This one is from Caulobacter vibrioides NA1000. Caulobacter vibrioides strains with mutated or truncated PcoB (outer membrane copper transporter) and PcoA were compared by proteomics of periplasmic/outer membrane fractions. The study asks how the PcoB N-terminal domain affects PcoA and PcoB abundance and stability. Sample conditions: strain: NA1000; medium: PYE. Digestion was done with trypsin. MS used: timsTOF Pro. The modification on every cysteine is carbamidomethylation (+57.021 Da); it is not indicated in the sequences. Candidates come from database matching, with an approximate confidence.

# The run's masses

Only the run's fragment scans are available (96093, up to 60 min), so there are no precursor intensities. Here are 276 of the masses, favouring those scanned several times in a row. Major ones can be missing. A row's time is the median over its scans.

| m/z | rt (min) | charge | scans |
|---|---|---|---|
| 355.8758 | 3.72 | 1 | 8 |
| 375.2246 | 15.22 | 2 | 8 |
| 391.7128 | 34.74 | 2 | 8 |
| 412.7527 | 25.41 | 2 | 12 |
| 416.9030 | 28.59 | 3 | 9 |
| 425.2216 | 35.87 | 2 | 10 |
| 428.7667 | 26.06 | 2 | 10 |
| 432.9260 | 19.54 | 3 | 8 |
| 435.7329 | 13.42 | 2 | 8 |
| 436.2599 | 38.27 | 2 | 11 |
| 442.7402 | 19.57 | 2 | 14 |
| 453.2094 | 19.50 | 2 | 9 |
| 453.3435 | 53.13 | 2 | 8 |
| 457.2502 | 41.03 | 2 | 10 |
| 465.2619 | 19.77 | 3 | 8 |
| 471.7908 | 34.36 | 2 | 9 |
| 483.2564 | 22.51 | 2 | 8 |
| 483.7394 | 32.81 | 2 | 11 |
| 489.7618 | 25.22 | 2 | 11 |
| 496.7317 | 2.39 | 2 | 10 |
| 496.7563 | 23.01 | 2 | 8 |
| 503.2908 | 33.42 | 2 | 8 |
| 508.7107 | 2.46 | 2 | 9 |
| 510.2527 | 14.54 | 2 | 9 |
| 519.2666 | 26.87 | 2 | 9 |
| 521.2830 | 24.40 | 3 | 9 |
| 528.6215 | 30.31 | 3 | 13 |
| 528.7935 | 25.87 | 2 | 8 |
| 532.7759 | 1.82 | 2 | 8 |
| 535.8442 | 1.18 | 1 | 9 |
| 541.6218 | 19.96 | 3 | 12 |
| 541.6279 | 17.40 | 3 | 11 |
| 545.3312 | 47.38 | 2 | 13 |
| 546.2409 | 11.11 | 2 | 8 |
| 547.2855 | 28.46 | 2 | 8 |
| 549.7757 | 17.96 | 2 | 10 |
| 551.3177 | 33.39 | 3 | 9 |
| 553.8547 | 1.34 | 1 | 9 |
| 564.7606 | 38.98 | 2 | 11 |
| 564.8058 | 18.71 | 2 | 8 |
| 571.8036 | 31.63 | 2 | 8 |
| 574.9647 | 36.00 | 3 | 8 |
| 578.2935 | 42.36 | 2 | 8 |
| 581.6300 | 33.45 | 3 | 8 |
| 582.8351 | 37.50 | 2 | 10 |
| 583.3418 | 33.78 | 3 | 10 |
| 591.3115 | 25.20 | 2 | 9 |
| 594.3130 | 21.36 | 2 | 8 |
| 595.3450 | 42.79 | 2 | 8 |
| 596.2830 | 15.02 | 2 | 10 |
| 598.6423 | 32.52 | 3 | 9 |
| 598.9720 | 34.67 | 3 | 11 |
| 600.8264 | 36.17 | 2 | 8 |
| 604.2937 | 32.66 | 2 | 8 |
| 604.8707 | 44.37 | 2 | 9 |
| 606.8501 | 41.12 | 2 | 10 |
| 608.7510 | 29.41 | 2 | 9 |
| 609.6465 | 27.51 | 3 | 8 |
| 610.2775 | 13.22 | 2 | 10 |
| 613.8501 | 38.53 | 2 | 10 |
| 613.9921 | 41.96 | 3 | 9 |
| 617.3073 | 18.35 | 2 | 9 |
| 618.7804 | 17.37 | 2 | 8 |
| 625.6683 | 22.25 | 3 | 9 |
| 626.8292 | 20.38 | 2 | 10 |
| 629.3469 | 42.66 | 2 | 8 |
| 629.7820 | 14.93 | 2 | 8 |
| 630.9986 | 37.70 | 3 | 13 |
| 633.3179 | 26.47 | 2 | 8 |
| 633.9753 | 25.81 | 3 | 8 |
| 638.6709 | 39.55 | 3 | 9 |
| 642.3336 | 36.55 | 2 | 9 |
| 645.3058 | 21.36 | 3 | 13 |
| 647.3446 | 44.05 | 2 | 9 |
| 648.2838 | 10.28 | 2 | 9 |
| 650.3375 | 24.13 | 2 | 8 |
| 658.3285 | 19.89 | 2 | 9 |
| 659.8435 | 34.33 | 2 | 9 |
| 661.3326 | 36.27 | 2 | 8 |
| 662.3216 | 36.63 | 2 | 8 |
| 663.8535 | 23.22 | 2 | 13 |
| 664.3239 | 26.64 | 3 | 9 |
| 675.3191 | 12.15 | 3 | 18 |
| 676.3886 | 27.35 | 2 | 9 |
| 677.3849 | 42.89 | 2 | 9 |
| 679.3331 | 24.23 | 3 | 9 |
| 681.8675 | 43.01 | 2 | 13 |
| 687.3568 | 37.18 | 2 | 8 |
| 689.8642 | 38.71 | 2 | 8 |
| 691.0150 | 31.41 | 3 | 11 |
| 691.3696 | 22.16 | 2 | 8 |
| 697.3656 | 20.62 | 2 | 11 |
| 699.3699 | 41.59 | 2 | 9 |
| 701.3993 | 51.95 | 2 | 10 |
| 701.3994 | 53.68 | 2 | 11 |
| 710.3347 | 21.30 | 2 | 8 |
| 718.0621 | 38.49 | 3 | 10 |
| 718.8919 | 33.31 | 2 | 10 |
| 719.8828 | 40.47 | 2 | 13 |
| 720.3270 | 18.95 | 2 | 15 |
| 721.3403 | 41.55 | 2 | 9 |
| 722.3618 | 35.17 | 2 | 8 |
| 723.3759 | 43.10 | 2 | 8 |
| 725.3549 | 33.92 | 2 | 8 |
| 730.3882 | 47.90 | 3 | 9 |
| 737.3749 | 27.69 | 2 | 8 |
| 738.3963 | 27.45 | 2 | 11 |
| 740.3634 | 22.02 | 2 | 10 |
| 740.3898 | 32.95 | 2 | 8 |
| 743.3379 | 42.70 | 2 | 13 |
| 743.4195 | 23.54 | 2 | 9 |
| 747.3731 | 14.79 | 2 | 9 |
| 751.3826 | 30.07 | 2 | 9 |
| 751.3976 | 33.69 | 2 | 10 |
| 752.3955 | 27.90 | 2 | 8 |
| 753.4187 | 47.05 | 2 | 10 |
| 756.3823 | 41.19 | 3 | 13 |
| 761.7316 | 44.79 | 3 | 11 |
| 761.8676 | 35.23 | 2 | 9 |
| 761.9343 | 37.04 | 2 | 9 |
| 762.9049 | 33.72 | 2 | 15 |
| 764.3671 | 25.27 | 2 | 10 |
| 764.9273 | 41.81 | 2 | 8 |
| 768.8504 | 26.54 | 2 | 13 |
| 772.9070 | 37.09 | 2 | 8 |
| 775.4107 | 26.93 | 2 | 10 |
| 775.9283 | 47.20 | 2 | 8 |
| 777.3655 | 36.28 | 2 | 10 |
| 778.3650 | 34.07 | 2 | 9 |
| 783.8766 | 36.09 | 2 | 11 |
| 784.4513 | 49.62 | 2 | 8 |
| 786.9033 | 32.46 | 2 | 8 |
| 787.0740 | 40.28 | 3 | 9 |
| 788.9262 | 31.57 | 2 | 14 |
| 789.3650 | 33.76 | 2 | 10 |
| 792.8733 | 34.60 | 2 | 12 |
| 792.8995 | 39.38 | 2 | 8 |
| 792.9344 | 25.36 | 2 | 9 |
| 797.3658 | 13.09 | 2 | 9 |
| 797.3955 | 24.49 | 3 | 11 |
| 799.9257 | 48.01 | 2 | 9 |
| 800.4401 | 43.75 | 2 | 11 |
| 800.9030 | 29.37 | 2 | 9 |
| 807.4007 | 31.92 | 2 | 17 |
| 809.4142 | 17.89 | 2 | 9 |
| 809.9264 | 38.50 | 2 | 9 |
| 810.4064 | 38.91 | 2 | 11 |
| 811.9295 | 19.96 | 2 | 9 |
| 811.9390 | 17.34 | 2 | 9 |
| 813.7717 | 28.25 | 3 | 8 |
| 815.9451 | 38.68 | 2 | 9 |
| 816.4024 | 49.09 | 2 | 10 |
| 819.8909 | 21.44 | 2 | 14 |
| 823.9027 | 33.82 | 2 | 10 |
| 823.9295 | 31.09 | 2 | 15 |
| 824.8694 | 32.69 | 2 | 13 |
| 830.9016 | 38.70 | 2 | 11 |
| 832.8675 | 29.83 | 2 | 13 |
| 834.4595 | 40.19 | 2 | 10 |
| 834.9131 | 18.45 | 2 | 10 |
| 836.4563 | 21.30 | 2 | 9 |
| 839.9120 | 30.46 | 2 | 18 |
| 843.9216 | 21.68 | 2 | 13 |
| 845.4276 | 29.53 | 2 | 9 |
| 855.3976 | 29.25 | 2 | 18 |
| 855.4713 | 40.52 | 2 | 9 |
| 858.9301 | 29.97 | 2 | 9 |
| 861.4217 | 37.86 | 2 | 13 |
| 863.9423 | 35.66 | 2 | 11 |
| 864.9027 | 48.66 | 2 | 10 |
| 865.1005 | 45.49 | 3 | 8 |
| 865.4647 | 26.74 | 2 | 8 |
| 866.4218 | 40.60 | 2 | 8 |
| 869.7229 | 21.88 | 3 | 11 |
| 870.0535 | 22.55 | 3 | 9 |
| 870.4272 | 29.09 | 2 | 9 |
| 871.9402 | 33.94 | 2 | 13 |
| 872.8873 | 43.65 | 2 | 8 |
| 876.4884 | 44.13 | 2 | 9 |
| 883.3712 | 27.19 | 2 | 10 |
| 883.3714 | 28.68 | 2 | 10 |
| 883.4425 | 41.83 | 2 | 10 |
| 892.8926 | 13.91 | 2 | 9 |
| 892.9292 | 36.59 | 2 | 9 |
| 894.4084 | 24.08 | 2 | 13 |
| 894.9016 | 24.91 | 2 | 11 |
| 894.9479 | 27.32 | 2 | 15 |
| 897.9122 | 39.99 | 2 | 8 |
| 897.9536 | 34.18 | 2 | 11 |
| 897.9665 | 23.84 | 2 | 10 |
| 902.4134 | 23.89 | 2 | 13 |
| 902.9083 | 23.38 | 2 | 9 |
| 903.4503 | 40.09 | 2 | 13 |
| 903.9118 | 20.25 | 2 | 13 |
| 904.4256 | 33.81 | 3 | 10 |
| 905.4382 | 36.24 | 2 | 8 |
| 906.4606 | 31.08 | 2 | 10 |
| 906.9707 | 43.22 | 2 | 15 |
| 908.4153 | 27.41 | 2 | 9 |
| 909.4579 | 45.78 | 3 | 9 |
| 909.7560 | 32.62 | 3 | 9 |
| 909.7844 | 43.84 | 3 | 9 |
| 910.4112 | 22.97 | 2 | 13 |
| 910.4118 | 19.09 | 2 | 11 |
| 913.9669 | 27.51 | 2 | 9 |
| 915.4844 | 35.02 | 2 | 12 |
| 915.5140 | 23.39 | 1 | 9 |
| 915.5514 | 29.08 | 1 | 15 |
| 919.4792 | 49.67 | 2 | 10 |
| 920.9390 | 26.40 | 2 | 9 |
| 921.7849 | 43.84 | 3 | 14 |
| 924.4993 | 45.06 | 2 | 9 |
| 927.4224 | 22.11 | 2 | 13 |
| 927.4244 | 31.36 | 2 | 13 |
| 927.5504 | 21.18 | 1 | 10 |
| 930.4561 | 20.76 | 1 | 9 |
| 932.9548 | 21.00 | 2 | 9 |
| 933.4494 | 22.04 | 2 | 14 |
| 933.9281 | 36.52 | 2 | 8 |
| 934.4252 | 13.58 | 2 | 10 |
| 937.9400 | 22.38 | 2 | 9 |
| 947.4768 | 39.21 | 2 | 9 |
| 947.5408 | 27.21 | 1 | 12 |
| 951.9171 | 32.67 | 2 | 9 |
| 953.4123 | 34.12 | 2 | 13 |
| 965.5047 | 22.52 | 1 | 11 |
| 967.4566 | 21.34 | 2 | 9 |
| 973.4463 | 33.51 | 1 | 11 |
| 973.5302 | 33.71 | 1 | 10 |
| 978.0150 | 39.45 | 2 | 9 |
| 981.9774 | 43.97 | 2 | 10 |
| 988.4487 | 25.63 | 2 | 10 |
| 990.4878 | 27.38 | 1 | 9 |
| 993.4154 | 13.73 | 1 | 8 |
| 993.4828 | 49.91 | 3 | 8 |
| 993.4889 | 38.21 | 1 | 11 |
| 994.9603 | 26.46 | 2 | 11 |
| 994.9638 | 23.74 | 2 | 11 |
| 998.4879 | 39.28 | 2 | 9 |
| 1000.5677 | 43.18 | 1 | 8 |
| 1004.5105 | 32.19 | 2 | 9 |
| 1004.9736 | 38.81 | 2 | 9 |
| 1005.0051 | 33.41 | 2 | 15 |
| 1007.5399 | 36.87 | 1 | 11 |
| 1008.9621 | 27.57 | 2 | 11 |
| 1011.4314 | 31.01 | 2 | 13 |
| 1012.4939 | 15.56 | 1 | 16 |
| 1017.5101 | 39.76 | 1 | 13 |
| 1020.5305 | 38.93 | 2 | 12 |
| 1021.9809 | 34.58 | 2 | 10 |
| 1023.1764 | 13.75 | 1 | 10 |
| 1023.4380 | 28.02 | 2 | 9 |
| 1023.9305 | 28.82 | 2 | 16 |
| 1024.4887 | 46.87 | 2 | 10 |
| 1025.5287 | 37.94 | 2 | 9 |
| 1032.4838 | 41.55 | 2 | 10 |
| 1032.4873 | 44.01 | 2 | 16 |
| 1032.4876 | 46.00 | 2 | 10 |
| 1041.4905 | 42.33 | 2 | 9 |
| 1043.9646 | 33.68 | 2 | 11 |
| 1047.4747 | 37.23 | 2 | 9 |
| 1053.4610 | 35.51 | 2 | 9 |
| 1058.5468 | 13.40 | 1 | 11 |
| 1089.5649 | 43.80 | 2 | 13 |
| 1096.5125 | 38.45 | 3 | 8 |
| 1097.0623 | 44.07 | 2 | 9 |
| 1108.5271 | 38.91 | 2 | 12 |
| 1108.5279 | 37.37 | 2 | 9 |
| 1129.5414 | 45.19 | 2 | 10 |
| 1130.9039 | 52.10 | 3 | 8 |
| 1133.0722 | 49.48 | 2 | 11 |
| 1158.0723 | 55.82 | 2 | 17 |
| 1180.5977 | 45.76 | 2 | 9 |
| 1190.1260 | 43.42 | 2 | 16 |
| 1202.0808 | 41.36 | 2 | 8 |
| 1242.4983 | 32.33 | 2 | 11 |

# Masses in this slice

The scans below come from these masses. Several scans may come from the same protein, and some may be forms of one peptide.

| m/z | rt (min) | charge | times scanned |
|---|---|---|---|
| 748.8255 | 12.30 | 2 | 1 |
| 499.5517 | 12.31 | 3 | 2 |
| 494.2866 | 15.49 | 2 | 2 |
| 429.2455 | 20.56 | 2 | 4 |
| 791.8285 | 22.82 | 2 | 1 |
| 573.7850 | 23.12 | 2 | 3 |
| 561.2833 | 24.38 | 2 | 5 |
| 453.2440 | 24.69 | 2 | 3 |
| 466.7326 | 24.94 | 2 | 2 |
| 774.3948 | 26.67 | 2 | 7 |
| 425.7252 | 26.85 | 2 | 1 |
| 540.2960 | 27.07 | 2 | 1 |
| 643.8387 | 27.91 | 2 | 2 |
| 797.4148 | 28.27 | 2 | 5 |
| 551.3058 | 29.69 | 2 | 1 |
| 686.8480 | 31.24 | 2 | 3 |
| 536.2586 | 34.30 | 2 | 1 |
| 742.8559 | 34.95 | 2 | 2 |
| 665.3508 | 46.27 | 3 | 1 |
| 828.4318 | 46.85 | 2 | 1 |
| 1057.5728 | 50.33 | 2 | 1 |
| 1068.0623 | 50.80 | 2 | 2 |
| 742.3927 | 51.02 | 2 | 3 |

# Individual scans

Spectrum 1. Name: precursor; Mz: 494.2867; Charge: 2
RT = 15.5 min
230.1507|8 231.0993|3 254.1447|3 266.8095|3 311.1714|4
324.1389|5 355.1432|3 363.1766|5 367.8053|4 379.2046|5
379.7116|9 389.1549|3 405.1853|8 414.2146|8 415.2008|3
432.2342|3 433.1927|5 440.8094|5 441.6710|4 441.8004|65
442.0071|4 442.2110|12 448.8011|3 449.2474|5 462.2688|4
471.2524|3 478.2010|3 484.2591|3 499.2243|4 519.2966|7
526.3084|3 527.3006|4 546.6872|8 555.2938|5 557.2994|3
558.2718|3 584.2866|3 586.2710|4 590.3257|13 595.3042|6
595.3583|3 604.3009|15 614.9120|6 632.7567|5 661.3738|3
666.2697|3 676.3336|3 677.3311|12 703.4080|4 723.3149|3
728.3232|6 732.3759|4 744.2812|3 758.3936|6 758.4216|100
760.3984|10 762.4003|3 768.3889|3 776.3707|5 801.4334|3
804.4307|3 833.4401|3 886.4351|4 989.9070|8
Candidate sequences:
  TKPAAAMLGK: 0.90
Protein: Ribosomal large subunit pseudouridine synthase C (CCNA_01343, A0A0H3C7P0)
Peak identities: y(5) (519.2966); y(6) (590.3257); y(7) (661.3738); y(8) (758.4216); y(8)²⁺ (379.7116); b(2) (230.1507); internal-PAAA (311.1714); internal-PAAAM (442.2110); internal-PAAAML (555.2938)

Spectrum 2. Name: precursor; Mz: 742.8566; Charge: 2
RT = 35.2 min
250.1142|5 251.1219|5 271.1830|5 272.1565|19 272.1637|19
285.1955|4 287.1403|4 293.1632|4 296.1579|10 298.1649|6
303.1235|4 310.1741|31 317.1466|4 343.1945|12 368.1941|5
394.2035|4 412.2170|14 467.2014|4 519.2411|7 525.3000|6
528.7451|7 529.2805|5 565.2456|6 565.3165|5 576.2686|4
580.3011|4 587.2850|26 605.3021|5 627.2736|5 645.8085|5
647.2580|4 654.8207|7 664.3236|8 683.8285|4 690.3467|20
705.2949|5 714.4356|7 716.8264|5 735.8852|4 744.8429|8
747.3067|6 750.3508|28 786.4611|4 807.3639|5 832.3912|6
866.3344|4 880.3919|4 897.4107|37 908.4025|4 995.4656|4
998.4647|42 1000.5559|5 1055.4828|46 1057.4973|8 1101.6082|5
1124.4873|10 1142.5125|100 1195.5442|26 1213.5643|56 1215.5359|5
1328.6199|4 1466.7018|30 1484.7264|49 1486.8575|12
Candidate sequences:
  TGLASGTFYNYYK: 0.99
Protein: TetR-family transcriptional regulator (CCNA_00811, A0A0H3C7V1)
Peak identities: y(2) (310.1741); y(4) (587.2850); y(5) (750.3508); y(6) (897.4107); y(7) (998.4647); y(8) (1055.4828); y(9) (1142.5125); y(10) (1213.5643); b(3) (272.1637); b(4) (343.1945); y(6)-NH3 (880.3919); y(8)-H2O²⁺ (519.2411); y(9)-H2O (1124.4873); y(10)-H2O (1195.5442); y(11)-H2O²⁺ (654.8207); y(12)-NH3²⁺ (683.8285); b(5)-H2O (412.2170); b(10)-NH3 (995.4656); internal-ASGT (317.1466)

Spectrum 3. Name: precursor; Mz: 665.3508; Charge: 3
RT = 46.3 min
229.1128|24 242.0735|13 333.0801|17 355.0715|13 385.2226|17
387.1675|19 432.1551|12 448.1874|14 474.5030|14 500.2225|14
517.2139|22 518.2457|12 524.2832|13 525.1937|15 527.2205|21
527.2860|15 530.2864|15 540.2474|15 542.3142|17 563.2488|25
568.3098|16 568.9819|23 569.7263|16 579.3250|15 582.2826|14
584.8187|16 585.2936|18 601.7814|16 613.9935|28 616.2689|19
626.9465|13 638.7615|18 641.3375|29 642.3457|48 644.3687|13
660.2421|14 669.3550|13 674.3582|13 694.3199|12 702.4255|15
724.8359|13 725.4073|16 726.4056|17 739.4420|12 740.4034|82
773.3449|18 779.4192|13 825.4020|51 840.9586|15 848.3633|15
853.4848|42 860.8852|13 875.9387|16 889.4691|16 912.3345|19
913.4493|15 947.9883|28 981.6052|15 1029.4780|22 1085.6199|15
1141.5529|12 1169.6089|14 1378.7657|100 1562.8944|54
Candidate sequences:
  VGCDLAPLSDILVGQAHTK: 0.99
Protein: NADPH-dependent FMN reductase family protein (CCNA_01605, A0A0H3C714)
Peak identities: y(3) (385.2226); y(6) (641.3375); y(7) (740.4034); y(8) (853.4848); y(11)²⁺ (584.8187); y(13) (1378.7657); y(14)²⁺ (725.4073); y(15) (1562.8944); y(18)²⁺ (947.9883); b(4) (432.1551); b(6) (616.2689); b(9) (913.4493); b(11) (1141.5529); b(5)-H2O (527.2205)

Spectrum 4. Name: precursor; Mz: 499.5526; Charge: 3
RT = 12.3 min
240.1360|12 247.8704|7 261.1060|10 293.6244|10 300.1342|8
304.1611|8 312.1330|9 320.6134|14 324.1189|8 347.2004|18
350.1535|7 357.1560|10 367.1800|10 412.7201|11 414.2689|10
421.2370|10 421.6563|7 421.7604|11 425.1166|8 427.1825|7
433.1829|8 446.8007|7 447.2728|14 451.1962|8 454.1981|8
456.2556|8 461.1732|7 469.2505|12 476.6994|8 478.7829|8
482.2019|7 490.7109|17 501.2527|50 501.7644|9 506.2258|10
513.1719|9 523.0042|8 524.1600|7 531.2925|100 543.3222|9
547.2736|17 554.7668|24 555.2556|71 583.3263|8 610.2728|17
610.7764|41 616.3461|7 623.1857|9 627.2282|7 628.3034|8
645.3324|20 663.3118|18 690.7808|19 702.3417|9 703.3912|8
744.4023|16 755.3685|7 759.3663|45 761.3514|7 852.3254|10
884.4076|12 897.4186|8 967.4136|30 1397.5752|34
Candidate sequences:
  VCEPDHPDAETAR: 0.90
Protein: Ribosomal large subunit pseudouridine synthase C (CCNA_01343, A0A0H3C7P0)
Peak identities: y(3) (347.2004); y(5) (547.2736); y(7) (759.3663); y(9)²⁺ (506.2258); y(12) (1397.5752); y(11)-H2O²⁺ (610.2728); y(12)-NH3²⁺ (690.7808)

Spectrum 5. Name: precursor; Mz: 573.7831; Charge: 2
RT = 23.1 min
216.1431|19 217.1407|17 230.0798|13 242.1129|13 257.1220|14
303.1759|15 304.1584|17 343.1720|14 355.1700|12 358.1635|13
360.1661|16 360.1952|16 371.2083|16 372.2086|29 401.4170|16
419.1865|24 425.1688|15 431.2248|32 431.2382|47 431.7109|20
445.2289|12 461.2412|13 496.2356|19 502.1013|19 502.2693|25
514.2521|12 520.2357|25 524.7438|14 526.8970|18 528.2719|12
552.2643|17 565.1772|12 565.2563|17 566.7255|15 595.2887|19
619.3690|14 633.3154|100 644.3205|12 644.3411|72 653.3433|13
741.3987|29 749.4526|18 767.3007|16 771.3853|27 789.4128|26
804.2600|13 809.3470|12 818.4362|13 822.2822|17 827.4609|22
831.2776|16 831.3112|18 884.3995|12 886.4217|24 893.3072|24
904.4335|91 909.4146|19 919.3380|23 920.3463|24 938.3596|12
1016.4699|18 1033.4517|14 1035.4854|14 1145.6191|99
Candidate sequences:
  IEDGVLTDER: 0.99
Protein: NADPH-dependent FMN reductase family protein (CCNA_01605, A0A0H3C714)
Peak identities: y(2) (304.1584); y(3) (419.1865); y(4) (520.2357); y(5) (633.3154); y(7) (789.4128); y(8) (904.4335); b(3) (358.1635); b(5) (514.2521); y(7)-H2O (771.3853); y(8)-H2O (886.4217); y(9)-NH3 (1016.4699); b(5)-H2O (496.2356)

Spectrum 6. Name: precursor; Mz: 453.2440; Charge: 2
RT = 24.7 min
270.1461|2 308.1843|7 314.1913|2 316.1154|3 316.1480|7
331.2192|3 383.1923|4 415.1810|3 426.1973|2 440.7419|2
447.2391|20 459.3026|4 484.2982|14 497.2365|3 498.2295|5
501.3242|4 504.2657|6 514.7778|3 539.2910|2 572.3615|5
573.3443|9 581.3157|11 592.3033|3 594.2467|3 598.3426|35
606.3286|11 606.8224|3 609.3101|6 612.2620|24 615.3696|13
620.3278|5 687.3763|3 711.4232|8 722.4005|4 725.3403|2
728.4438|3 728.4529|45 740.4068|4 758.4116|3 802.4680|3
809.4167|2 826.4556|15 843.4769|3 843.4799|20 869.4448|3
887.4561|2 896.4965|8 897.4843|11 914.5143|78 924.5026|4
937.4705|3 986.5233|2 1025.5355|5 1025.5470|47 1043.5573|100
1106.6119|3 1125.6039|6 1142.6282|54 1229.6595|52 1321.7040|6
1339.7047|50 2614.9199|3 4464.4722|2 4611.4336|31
Candidate sequences: unassigned
A peptide near this m/z would explain some peaks: QSVEADINGLRR, charge 3, m/z 453.24; its peaks: y(2) (331.2192); y(4) (501.3242); y(5) (615.3696); y(6) (728.4529); y(7) (843.4799); y(8) (914.5143); y(9) (1043.5573); y(10) (1142.6282); y(11) (1229.6595)

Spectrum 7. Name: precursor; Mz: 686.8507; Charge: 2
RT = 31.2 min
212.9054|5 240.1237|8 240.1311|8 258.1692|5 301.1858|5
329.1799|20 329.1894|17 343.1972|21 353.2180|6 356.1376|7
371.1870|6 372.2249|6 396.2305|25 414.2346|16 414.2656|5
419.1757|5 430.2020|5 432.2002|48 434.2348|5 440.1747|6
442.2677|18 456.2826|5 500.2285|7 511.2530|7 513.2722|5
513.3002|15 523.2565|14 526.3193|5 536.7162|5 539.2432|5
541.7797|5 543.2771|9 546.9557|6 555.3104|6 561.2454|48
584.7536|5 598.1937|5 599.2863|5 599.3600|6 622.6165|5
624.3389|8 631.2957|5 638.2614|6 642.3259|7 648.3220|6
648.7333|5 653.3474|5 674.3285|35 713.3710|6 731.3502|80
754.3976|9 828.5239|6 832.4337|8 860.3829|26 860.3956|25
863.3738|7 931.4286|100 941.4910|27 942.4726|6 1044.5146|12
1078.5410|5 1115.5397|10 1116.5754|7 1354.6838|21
Candidate sequences:
  VSAALAEGLEPCR: 0.99
Protein: Adenosylmethionine-8-amino-7-oxononanoate aminotransferase (bioA, A0A0H3C742)
Peak identities: y(3) (432.2002); y(4) (561.2454); y(5) (674.3285); y(6) (731.3502); y(7) (860.3956); y(8) (931.4286); y(9) (1044.5146); y(10) (1115.5397); b(4) (329.1799); b(5) (442.2677); b(6) (513.3002); b(10) (941.4910); b(3)-H2O (240.1311); b(7)-H2O (624.3389); a(4) (301.1858); internal-SAAL (343.1972)

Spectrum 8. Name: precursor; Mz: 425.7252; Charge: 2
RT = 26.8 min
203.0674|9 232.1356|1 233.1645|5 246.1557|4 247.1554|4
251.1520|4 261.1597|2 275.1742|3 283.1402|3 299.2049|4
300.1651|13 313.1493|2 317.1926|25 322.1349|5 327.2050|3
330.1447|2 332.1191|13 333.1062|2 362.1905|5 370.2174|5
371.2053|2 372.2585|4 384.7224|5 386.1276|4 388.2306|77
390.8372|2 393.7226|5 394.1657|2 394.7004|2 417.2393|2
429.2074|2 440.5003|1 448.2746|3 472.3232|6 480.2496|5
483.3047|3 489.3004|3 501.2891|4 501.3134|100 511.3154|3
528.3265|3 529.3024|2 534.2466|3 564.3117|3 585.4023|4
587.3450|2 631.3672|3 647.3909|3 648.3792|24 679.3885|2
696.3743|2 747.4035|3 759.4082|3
Candidate sequences:
  DSFLAAAR: 0.99
Protein: AIM24 family protein (CCNA_01172, A0A0H3C5S8)
Peak identities: y(2) (246.1557); y(3) (317.1926); y(4) (388.2306); y(5) (501.3134); y(6) (648.3792); b(2) (203.0674); b(5) (534.2466); y(3)-NH3 (300.1651); y(4)-H2O (370.2174); y(4)-NH3 (371.2053); b(3)-H2O (332.1191); a(3) (322.1349); internal-FL-CO (233.1645); internal-FL (261.1597)

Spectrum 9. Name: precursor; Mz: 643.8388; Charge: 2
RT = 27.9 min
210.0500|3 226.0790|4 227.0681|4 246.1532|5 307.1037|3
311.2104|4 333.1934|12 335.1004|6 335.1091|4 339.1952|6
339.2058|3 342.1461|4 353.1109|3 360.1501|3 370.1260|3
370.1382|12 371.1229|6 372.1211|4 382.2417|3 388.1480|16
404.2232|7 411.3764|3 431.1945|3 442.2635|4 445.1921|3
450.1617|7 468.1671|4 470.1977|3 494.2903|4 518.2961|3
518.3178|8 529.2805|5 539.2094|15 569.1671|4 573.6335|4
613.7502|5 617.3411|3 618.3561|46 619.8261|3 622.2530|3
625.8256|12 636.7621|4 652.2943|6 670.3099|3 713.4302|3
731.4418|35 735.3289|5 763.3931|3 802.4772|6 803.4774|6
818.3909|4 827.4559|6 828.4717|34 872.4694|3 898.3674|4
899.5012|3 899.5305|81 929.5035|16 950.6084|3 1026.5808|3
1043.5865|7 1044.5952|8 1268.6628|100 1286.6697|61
Candidate sequences:
  QDGSPALTIASAR: 0.99
Protein: Ribosome maturation factor RimM (rimM, Q9A2B4)
Peak identities: y(2) (246.1532); y(3) (333.1934); y(4) (404.2232); y(6) (618.3561); y(7) (731.4418); y(8) (802.4772); y(9) (899.5305); y(11) (1043.5865); b(4) (388.1480); y(7)-H2O (713.4302); b(2)-H2O (226.0790); b(2)-NH3 (227.0681); b(4)-H2O (370.1382); b(4)-NH3 (371.1229); b(5)-NH3 (468.1671); b(6)-NH3 (539.2094); b(7)-NH3 (652.2943); a(4) (360.1501); precursor (1286.6697); y(8) iso1 (803.4774); y(11) iso1 (1044.5952)

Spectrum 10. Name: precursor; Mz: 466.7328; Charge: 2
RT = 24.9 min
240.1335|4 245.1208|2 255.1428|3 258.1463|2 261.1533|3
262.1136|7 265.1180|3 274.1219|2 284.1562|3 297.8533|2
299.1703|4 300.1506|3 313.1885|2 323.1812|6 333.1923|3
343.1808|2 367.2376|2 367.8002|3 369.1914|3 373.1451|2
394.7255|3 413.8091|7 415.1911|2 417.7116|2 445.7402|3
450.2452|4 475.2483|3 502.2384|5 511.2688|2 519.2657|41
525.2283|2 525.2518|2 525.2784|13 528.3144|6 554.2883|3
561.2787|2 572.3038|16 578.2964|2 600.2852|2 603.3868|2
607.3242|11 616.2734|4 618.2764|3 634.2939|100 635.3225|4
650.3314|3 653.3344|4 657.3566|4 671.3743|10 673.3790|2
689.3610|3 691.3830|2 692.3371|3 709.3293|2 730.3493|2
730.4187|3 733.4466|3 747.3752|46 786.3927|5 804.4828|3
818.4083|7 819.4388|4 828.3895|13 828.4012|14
Candidate sequences:
  NAIDWASR: 0.99
Protein: NADPH-dependent FMN reductase family protein (CCNA_01605, A0A0H3C714)
Peak identities: y(3) (333.1923); y(4) (519.2657); y(5) (634.2939); y(6) (747.3752); y(7) (818.4083); b(3) (299.1703); b(5) (600.2852); y(2)-NH3 (245.1208); y(4)-NH3 (502.2384); y(5)-H2O (616.2734); y(6)-NH3 (730.3493)

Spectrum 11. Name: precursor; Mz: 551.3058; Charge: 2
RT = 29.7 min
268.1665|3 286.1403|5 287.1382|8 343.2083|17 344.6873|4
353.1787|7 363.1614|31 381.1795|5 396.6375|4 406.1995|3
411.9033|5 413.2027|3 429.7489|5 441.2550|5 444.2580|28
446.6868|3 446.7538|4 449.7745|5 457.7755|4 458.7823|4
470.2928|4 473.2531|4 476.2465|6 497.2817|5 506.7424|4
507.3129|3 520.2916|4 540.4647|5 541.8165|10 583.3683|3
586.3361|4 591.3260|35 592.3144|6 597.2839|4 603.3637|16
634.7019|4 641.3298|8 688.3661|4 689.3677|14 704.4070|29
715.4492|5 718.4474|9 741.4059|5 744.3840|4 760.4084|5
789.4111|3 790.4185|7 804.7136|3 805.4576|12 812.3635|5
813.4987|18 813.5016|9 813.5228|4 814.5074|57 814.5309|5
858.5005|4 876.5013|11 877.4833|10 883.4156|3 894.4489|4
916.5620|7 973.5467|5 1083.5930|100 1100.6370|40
Candidate sequences:
  QPATLFTPAR: 0.99
Protein: DUF2891 domain-containing protein (CCNA_01256, A0A0H3C6W9)
Peak identities: y(3) (343.2083); y(4) (444.2580); y(5) (591.3260); y(6) (704.4070); y(7) (805.4576); y(8) (876.5013); y(9) (973.5467); y(8)-H2O²⁺ (429.7489); b(4)-NH3 (381.1795); b(6)-NH3 (641.3298)

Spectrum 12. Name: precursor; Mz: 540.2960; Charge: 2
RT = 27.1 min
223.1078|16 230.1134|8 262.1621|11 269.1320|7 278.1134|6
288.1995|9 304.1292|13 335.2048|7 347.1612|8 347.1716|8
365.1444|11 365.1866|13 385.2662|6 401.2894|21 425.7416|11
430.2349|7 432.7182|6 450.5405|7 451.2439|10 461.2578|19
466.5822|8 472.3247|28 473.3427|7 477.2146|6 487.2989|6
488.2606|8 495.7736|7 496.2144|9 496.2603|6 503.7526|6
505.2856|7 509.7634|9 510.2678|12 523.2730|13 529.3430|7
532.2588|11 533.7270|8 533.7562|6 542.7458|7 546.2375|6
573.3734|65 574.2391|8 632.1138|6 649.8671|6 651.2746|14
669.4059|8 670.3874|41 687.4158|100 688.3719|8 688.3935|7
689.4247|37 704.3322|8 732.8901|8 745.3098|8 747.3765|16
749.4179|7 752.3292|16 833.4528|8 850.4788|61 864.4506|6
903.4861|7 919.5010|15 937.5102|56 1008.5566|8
Candidate sequences:
  AASYNTALLR: 0.99
Protein: NADPH-dependent FMN reductase family protein (CCNA_01605, A0A0H3C714)
Peak identities: y(2) (288.1995); y(3) (401.2894); y(4) (472.3247); y(5) (573.3734); y(6) (687.4158); y(7) (850.4788); y(7)²⁺ (425.7416); y(8) (937.5102); y(9) (1008.5566); b(3) (230.1134); y(6)-H2O (669.4059); y(6)-NH3 (670.3874); y(6)-H2O²⁺ (335.2048); y(7)-NH3 (833.4528); y(8)-H2O (919.5010); y(9)-H2O²⁺ (495.7736); y(9)-NH3²⁺ (496.2603); internal-YN (278.1134); internal-SYN (365.1444)

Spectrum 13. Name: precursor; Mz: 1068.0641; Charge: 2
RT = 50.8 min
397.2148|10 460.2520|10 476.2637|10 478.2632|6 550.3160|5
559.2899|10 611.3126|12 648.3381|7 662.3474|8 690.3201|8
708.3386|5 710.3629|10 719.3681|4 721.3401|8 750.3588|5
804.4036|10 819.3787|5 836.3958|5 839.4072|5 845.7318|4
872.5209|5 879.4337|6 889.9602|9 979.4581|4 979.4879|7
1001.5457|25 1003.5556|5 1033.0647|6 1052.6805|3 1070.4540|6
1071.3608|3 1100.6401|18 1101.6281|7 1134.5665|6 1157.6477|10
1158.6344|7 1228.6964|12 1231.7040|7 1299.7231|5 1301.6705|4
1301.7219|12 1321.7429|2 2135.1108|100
Candidate sequences:
  TGSLFAMQAAGVEPDIVTLSK: 0.90
Protein: Adenosylmethionine-8-amino-7-oxononanoate aminotransferase (bioA, A0A0H3C742)
Peak identities: y(8) (872.5209); y(9) (1001.5457); y(10) (1100.6401); y(11) (1157.6477); y(12) (1228.6964); y(13) (1299.7231); b(7) (708.3386); b(8) (836.3958); b(12) (1134.5665); b(6)-H2O (559.2899); b(7)-H2O (690.3201); b(8)-NH3 (819.3787); precursor (2135.1108)

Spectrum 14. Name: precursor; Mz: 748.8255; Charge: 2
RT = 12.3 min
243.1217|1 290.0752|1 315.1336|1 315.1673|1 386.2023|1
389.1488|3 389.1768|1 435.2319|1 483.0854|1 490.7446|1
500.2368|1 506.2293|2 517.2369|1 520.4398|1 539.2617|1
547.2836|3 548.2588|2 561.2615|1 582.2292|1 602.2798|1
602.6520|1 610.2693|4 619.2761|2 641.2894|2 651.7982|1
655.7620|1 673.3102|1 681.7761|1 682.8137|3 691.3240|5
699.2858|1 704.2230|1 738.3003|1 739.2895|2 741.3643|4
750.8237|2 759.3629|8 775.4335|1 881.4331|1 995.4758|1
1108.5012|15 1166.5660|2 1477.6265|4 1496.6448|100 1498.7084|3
Same neutral mass as scan 4, in a different charge state and at about the same time. Shared peaks include scan 4's y(5), y(7) and y(9)²⁺.
Candidate sequences:
  VCEPDHPDAETAR: 0.99
Protein: Ribosomal large subunit pseudouridine synthase C (CCNA_01343, A0A0H3C7P0)
Peak identities: y(5) (547.2836); y(7) (759.3629); y(9)²⁺ (506.2293); y(10) (1108.5012); y(11)²⁺ (619.2761); y(12)²⁺ (699.2858); b(3) (389.1488); y(11)-H2O²⁺ (610.2693); precursor (1496.6448)

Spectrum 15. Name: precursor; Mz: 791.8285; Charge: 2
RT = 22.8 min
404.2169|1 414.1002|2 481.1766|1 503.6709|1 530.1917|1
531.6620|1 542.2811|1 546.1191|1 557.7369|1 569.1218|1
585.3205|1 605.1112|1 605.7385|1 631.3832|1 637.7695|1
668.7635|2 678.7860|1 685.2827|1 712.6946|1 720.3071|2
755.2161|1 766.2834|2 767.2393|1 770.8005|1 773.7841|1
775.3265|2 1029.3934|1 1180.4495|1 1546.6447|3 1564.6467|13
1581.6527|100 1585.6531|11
Candidate sequences: not identified

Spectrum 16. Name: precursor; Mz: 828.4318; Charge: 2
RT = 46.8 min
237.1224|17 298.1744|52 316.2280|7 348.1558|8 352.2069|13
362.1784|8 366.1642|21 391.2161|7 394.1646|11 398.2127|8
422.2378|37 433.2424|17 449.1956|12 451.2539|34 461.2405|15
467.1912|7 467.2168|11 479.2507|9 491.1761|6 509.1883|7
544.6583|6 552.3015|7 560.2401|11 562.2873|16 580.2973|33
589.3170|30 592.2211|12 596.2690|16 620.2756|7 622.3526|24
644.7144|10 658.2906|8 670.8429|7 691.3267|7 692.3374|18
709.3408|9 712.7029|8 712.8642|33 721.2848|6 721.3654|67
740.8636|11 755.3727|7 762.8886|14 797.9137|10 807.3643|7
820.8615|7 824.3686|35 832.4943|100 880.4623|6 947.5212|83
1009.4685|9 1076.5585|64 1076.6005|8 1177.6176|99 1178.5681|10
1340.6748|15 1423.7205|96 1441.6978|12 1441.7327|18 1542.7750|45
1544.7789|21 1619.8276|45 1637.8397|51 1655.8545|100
Candidate sequences:
  ITTYTEDPLSIAGFK: 0.99
Protein: Ribosome maturation factor RimM (rimM, Q9A2B4)
Peak identities: y(4) (422.2378); y(6) (622.3526); y(8) (832.4943); y(9) (947.5212); y(10) (1076.5585); y(11) (1177.6176); y(11)²⁺ (589.3170); y(12) (1340.6748); y(12)²⁺ (670.8429); y(13) (1441.7327); y(13)²⁺ (721.3654); y(14) (1542.7750); b(4) (479.2507); b(5) (580.2973); b(6) (709.3408); b(7) (824.3686); y(13)-H2O (1423.7205); y(14)-H2O²⁺ (762.8886); b(3)-H2O (298.1744); b(4)-H2O (461.2405); b(5)-H2O (562.2873); b(6)-H2O (691.3267); a(4) (451.2539); a(5) (552.3015); precursor (1655.8545); internal-TTY-H2O (348.1558); internal-TTY (366.1642); internal-YTE (394.1646); internal-TTYT (467.2168); internal-YTED (509.1883)

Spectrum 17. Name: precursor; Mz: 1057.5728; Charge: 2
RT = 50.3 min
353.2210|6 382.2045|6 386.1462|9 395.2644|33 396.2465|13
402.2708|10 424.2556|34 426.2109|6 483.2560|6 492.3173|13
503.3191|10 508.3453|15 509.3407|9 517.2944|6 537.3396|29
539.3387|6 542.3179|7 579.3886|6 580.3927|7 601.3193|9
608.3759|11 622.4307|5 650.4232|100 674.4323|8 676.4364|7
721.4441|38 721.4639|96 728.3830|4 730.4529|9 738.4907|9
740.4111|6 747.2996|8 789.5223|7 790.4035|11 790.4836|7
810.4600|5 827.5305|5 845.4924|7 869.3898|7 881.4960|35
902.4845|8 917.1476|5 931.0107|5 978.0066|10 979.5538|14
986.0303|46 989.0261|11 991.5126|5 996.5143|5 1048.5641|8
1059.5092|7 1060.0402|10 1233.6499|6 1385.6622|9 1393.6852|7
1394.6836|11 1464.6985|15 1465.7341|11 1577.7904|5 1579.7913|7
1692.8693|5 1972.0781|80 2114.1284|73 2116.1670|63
Candidate sequences:
  AAPALLIACPEYNGGLTAALK: 0.99
Protein: NADPH-dependent FMN reductase family protein (CCNA_01605, A0A0H3C714)
Peak identities: y(4) (402.2708); y(5) (503.3191); y(8) (730.4529); y(12) (1233.6499); y(13) (1393.6852); y(14) (1464.6985); y(15) (1577.7904); y(17)²⁺ (902.4845); y(19) (1972.0781); b(5) (424.2556); b(6) (537.3396); b(7) (650.4232); b(8) (721.4639); b(9) (881.4960); y(19)-NH3²⁺ (978.0066); a(7) (622.4307); precursor-H2O²⁺ (1048.5641); precursor (2114.1284); internal-APAL (353.2210); internal-PALL (395.2644); internal-PALLIA (579.3886); y(13) iso1 (1394.6836)

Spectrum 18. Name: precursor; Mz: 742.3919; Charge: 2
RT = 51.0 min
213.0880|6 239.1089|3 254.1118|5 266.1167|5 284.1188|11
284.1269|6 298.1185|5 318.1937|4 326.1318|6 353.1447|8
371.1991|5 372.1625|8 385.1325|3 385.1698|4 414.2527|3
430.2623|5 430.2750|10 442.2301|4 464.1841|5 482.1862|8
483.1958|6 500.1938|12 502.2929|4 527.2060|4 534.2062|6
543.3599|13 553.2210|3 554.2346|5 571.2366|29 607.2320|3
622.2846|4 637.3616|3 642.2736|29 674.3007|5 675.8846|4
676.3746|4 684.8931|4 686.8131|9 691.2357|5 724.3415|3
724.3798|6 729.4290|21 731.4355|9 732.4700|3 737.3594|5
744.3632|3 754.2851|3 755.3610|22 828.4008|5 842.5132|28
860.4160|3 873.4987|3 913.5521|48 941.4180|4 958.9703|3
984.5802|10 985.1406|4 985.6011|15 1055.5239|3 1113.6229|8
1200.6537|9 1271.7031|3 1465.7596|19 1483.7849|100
Candidate sequences:
  DPASEAALDALLAAR: 0.99
Protein: Adenosylmethionine-8-amino-7-oxononanoate aminotransferase (bioA, A0A0H3C742)
Peak identities: y(4) (430.2750); y(5) (543.3599); y(7) (729.4290); y(8) (842.5132); y(9) (913.5521); y(10) (984.5802); y(11) (1113.6229); y(12) (1200.6537); y(13) (1271.7031); b(2) (213.0880); b(3) (284.1269); b(5) (500.1938); b(6) (571.2366); b(7) (642.2736); b(8) (755.3610); b(10) (941.4180); y(14)-H2O²⁺ (675.8846); y(14)-NH3²⁺ (676.3746); b(3)-H2O (266.1167); b(4)-H2O (353.1447); b(5)-H2O (482.1862); b(6)-H2O (553.2210); b(8)-H2O (737.3594); precursor (1483.7849); internal-PASE (385.1698)

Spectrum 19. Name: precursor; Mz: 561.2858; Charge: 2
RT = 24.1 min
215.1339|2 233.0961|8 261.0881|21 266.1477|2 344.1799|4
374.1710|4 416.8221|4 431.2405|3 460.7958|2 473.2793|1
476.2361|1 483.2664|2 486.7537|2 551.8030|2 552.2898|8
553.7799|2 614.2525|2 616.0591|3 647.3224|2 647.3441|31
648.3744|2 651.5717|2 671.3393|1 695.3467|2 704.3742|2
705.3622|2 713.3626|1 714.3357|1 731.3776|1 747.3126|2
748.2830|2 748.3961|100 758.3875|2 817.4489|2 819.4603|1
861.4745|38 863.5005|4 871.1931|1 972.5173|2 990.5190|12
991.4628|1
Candidate sequences: not identified

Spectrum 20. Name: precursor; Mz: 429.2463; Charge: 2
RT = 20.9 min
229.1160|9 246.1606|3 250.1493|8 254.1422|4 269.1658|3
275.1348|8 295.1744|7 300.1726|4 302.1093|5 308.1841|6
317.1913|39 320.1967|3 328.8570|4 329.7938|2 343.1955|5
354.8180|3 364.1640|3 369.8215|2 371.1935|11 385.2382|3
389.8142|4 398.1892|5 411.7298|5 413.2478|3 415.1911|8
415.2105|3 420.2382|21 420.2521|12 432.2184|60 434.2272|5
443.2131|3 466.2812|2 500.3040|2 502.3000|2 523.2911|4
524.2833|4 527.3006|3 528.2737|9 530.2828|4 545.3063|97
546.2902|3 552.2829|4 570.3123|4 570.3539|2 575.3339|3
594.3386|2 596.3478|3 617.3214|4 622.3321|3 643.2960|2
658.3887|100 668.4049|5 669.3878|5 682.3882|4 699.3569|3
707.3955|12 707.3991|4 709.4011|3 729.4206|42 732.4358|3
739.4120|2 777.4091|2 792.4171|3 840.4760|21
Candidate sequences:
  QAILDAAR: 0.99
Protein: TetR-family transcriptional regulator (CCNA_00811, A0A0H3C7V1)
Peak identities: y(2) (246.1606); y(3) (317.1913); y(4) (432.2184); y(5) (545.3063); y(6) (658.3887); y(7) (729.4206); y(3)-NH3 (300.1726); y(4)-NH3 (415.1911); y(5)-H2O (527.3006); y(5)-NH3 (528.2737); b(3)-H2O (295.1744); b(5)-H2O (523.2911); precursor-H2O²⁺ (420.2382); internal-LD (229.1160); internal-LDAA (371.1935)

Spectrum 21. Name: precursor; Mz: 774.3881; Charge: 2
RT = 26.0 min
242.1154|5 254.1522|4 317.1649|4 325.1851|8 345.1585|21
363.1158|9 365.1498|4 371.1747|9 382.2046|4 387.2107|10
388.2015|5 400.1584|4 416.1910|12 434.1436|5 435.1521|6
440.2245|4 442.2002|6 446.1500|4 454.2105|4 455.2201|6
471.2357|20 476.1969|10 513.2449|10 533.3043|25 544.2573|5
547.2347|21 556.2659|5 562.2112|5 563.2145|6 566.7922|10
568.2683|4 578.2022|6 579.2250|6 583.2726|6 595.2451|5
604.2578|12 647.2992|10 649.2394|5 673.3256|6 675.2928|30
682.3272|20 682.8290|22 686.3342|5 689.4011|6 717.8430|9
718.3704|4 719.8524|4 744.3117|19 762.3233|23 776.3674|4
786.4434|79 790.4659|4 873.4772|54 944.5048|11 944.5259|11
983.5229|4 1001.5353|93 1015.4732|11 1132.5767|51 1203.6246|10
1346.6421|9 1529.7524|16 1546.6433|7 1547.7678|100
Candidate sequences:
  IACAMGASPGVTGTVR: 0.99
Protein: NADPH-dependent FMN reductase family protein (CCNA_01605, A0A0H3C714)
Peak identities: y(5) (533.3043); y(7) (689.4011); y(8) (786.4434); y(9) (873.4772); y(10) (944.5259); y(11) (1001.5353); y(12) (1132.5767); y(12)²⁺ (566.7922); y(13) (1203.6246); y(14)²⁺ (682.3272); y(15)²⁺ (717.8430); b(3) (345.1585); b(4) (416.1910); b(5) (547.2347); b(6) (604.2578); b(7) (675.2928); b(8) (762.3233); b(11) (1015.4732); y(11)-H2O (983.5229); y(14)-H2O²⁺ (673.3256); b(8)-H2O (744.3117); a(3) (317.1649); a(4) (388.2015); a(7) (647.2992); precursor (1547.7678); internal-SPG (242.1154); internal-CAM (363.1158); y(14)²⁺ iso1 (682.8290)

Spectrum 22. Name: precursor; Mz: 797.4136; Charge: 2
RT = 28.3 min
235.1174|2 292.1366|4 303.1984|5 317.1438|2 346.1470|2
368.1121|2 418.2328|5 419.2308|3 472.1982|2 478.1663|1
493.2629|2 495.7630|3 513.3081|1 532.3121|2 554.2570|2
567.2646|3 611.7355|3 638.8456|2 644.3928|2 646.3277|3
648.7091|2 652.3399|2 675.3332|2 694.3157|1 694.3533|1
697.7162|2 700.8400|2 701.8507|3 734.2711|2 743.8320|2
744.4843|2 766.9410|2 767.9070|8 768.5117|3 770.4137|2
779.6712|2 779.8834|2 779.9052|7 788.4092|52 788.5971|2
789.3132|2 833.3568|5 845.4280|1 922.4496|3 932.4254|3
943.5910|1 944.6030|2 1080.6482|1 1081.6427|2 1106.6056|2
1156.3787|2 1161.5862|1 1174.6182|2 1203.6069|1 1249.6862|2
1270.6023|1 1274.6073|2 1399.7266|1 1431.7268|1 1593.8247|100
Candidate sequences: no reliable match

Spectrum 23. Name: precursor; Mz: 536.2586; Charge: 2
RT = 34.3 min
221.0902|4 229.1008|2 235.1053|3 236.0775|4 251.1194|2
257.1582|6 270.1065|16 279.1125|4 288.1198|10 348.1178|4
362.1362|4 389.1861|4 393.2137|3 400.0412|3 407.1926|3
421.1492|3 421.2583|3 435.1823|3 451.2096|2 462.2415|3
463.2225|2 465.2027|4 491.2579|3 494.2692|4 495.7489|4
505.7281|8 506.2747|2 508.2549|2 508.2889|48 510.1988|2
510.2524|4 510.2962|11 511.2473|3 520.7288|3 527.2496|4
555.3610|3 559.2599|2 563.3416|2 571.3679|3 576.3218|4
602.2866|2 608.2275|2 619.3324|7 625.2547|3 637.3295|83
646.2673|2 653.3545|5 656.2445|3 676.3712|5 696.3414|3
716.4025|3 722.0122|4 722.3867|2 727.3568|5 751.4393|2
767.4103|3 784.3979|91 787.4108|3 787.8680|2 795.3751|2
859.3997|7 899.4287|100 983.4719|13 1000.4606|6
Candidate sequences:
  ATDFESFVR: 0.99
Protein: TetR-family transcriptional regulator (CCNA_00811, A0A0H3C7V1)
Peak identities: y(3) (421.2583); y(4) (508.2889); y(5) (637.3295); y(6) (784.3979); y(7) (899.4287); y(8) (1000.4606); b(3) (288.1198); b(4) (435.1823); y(2)-NH3 (257.1582); y(4)-NH3 (491.2579); b(3)-H2O (270.1065); a(4) (407.1926); precursor-H2O²⁺ (527.2496); internal-ESFV (463.2225)

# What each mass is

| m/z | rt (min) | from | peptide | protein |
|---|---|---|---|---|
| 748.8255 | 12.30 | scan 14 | VCEPDHPDAETAR | Ribosomal large subunit pseudouridine synthase C (A0A0H3C7P0) |
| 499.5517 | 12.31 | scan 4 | VCEPDHPDAETAR | Ribosomal large subunit pseudouridine synthase C (A0A0H3C7P0) |
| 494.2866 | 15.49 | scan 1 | TKPAAAMLGK | Ribosomal large subunit pseudouridine synthase C (A0A0H3C7P0) |
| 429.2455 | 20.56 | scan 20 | QAILDAAR | TetR-family transcriptional regulator (A0A0H3C7V1) |
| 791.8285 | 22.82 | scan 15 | unknown | - |
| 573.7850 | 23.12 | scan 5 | IEDGVLTDER | NADPH-dependent FMN reductase family protein (A0A0H3C714) |
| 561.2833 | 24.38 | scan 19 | unknown | - |
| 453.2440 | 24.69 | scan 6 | unknown | - |
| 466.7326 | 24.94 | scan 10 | NAIDWASR | NADPH-dependent FMN reductase family protein (A0A0H3C714) |
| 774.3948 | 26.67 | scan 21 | IACAMGASPGVTGTVR | NADPH-dependent FMN reductase family protein (A0A0H3C714) |
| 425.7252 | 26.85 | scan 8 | DSFLAAAR | AIM24 family protein (A0A0H3C5S8) |
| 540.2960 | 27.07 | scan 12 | AASYNTALLR | NADPH-dependent FMN reductase family protein (A0A0H3C714) |
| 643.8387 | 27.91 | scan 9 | QDGSPALTIASAR | rimM |
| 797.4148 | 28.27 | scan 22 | unknown | - |
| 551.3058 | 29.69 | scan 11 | QPATLFTPAR | DUF2891 domain-containing protein (A0A0H3C6W9) |
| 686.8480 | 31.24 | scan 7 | VSAALAEGLEPCR | bioA |
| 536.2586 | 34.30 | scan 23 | ATDFESFVR | TetR-family transcriptional regulator (A0A0H3C7V1) |
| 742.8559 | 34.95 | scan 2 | TGLASGTFYNYYK | TetR-family transcriptional regulator (A0A0H3C7V1) |
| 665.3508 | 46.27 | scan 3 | VGCDLAPLSDILVGQAHTK | NADPH-dependent FMN reductase family protein (A0A0H3C714) |
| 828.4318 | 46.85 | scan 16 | ITTYTEDPLSIAGFK | rimM |
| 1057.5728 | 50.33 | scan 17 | AAPALLIACPEYNGGLTAALK | NADPH-dependent FMN reductase family protein (A0A0H3C714) |
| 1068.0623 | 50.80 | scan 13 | TGSLFAMQAAGVEPDIVTLSK | bioA |
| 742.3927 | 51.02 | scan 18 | DPASEAALDALLAAR | bioA |

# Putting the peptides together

- Scans 1, 4 and 14: 2 peptides of Ribosomal large subunit pseudouridine synthase C (CCNA_01343, A0A0H3C7P0). These scans cover residues 98-107 and 150-162 of its 270 residues.
- Scans 2, 20 and 23: 3 peptides of TetR-family transcriptional regulator (CCNA_00811, A0A0H3C7V1). These scans cover residues 28-35, 55-67 and 95-103 of its 211 residues.
- Scans 3, 5, 10, 12, 17 and 21: 6 peptides of NADPH-dependent FMN reductase family protein (CCNA_01605, A0A0H3C714). These scans cover residues 12-21, 66-94, 104-119 and 131-159 of its 179 residues.
- Scans 7, 13 and 18: 3 peptides of Adenosylmethionine-8-amino-7-oxononanoate aminotransferase (bioA, A0A0H3C742). These scans cover residues 182-196, 249-269 and 335-347 of its 420 residues.
- Scans 9 and 16: 2 peptides of Ribosome maturation factor RimM (rimM, Q9A2B4). These scans cover residues 27-41 and 46-58 of its 193 residues.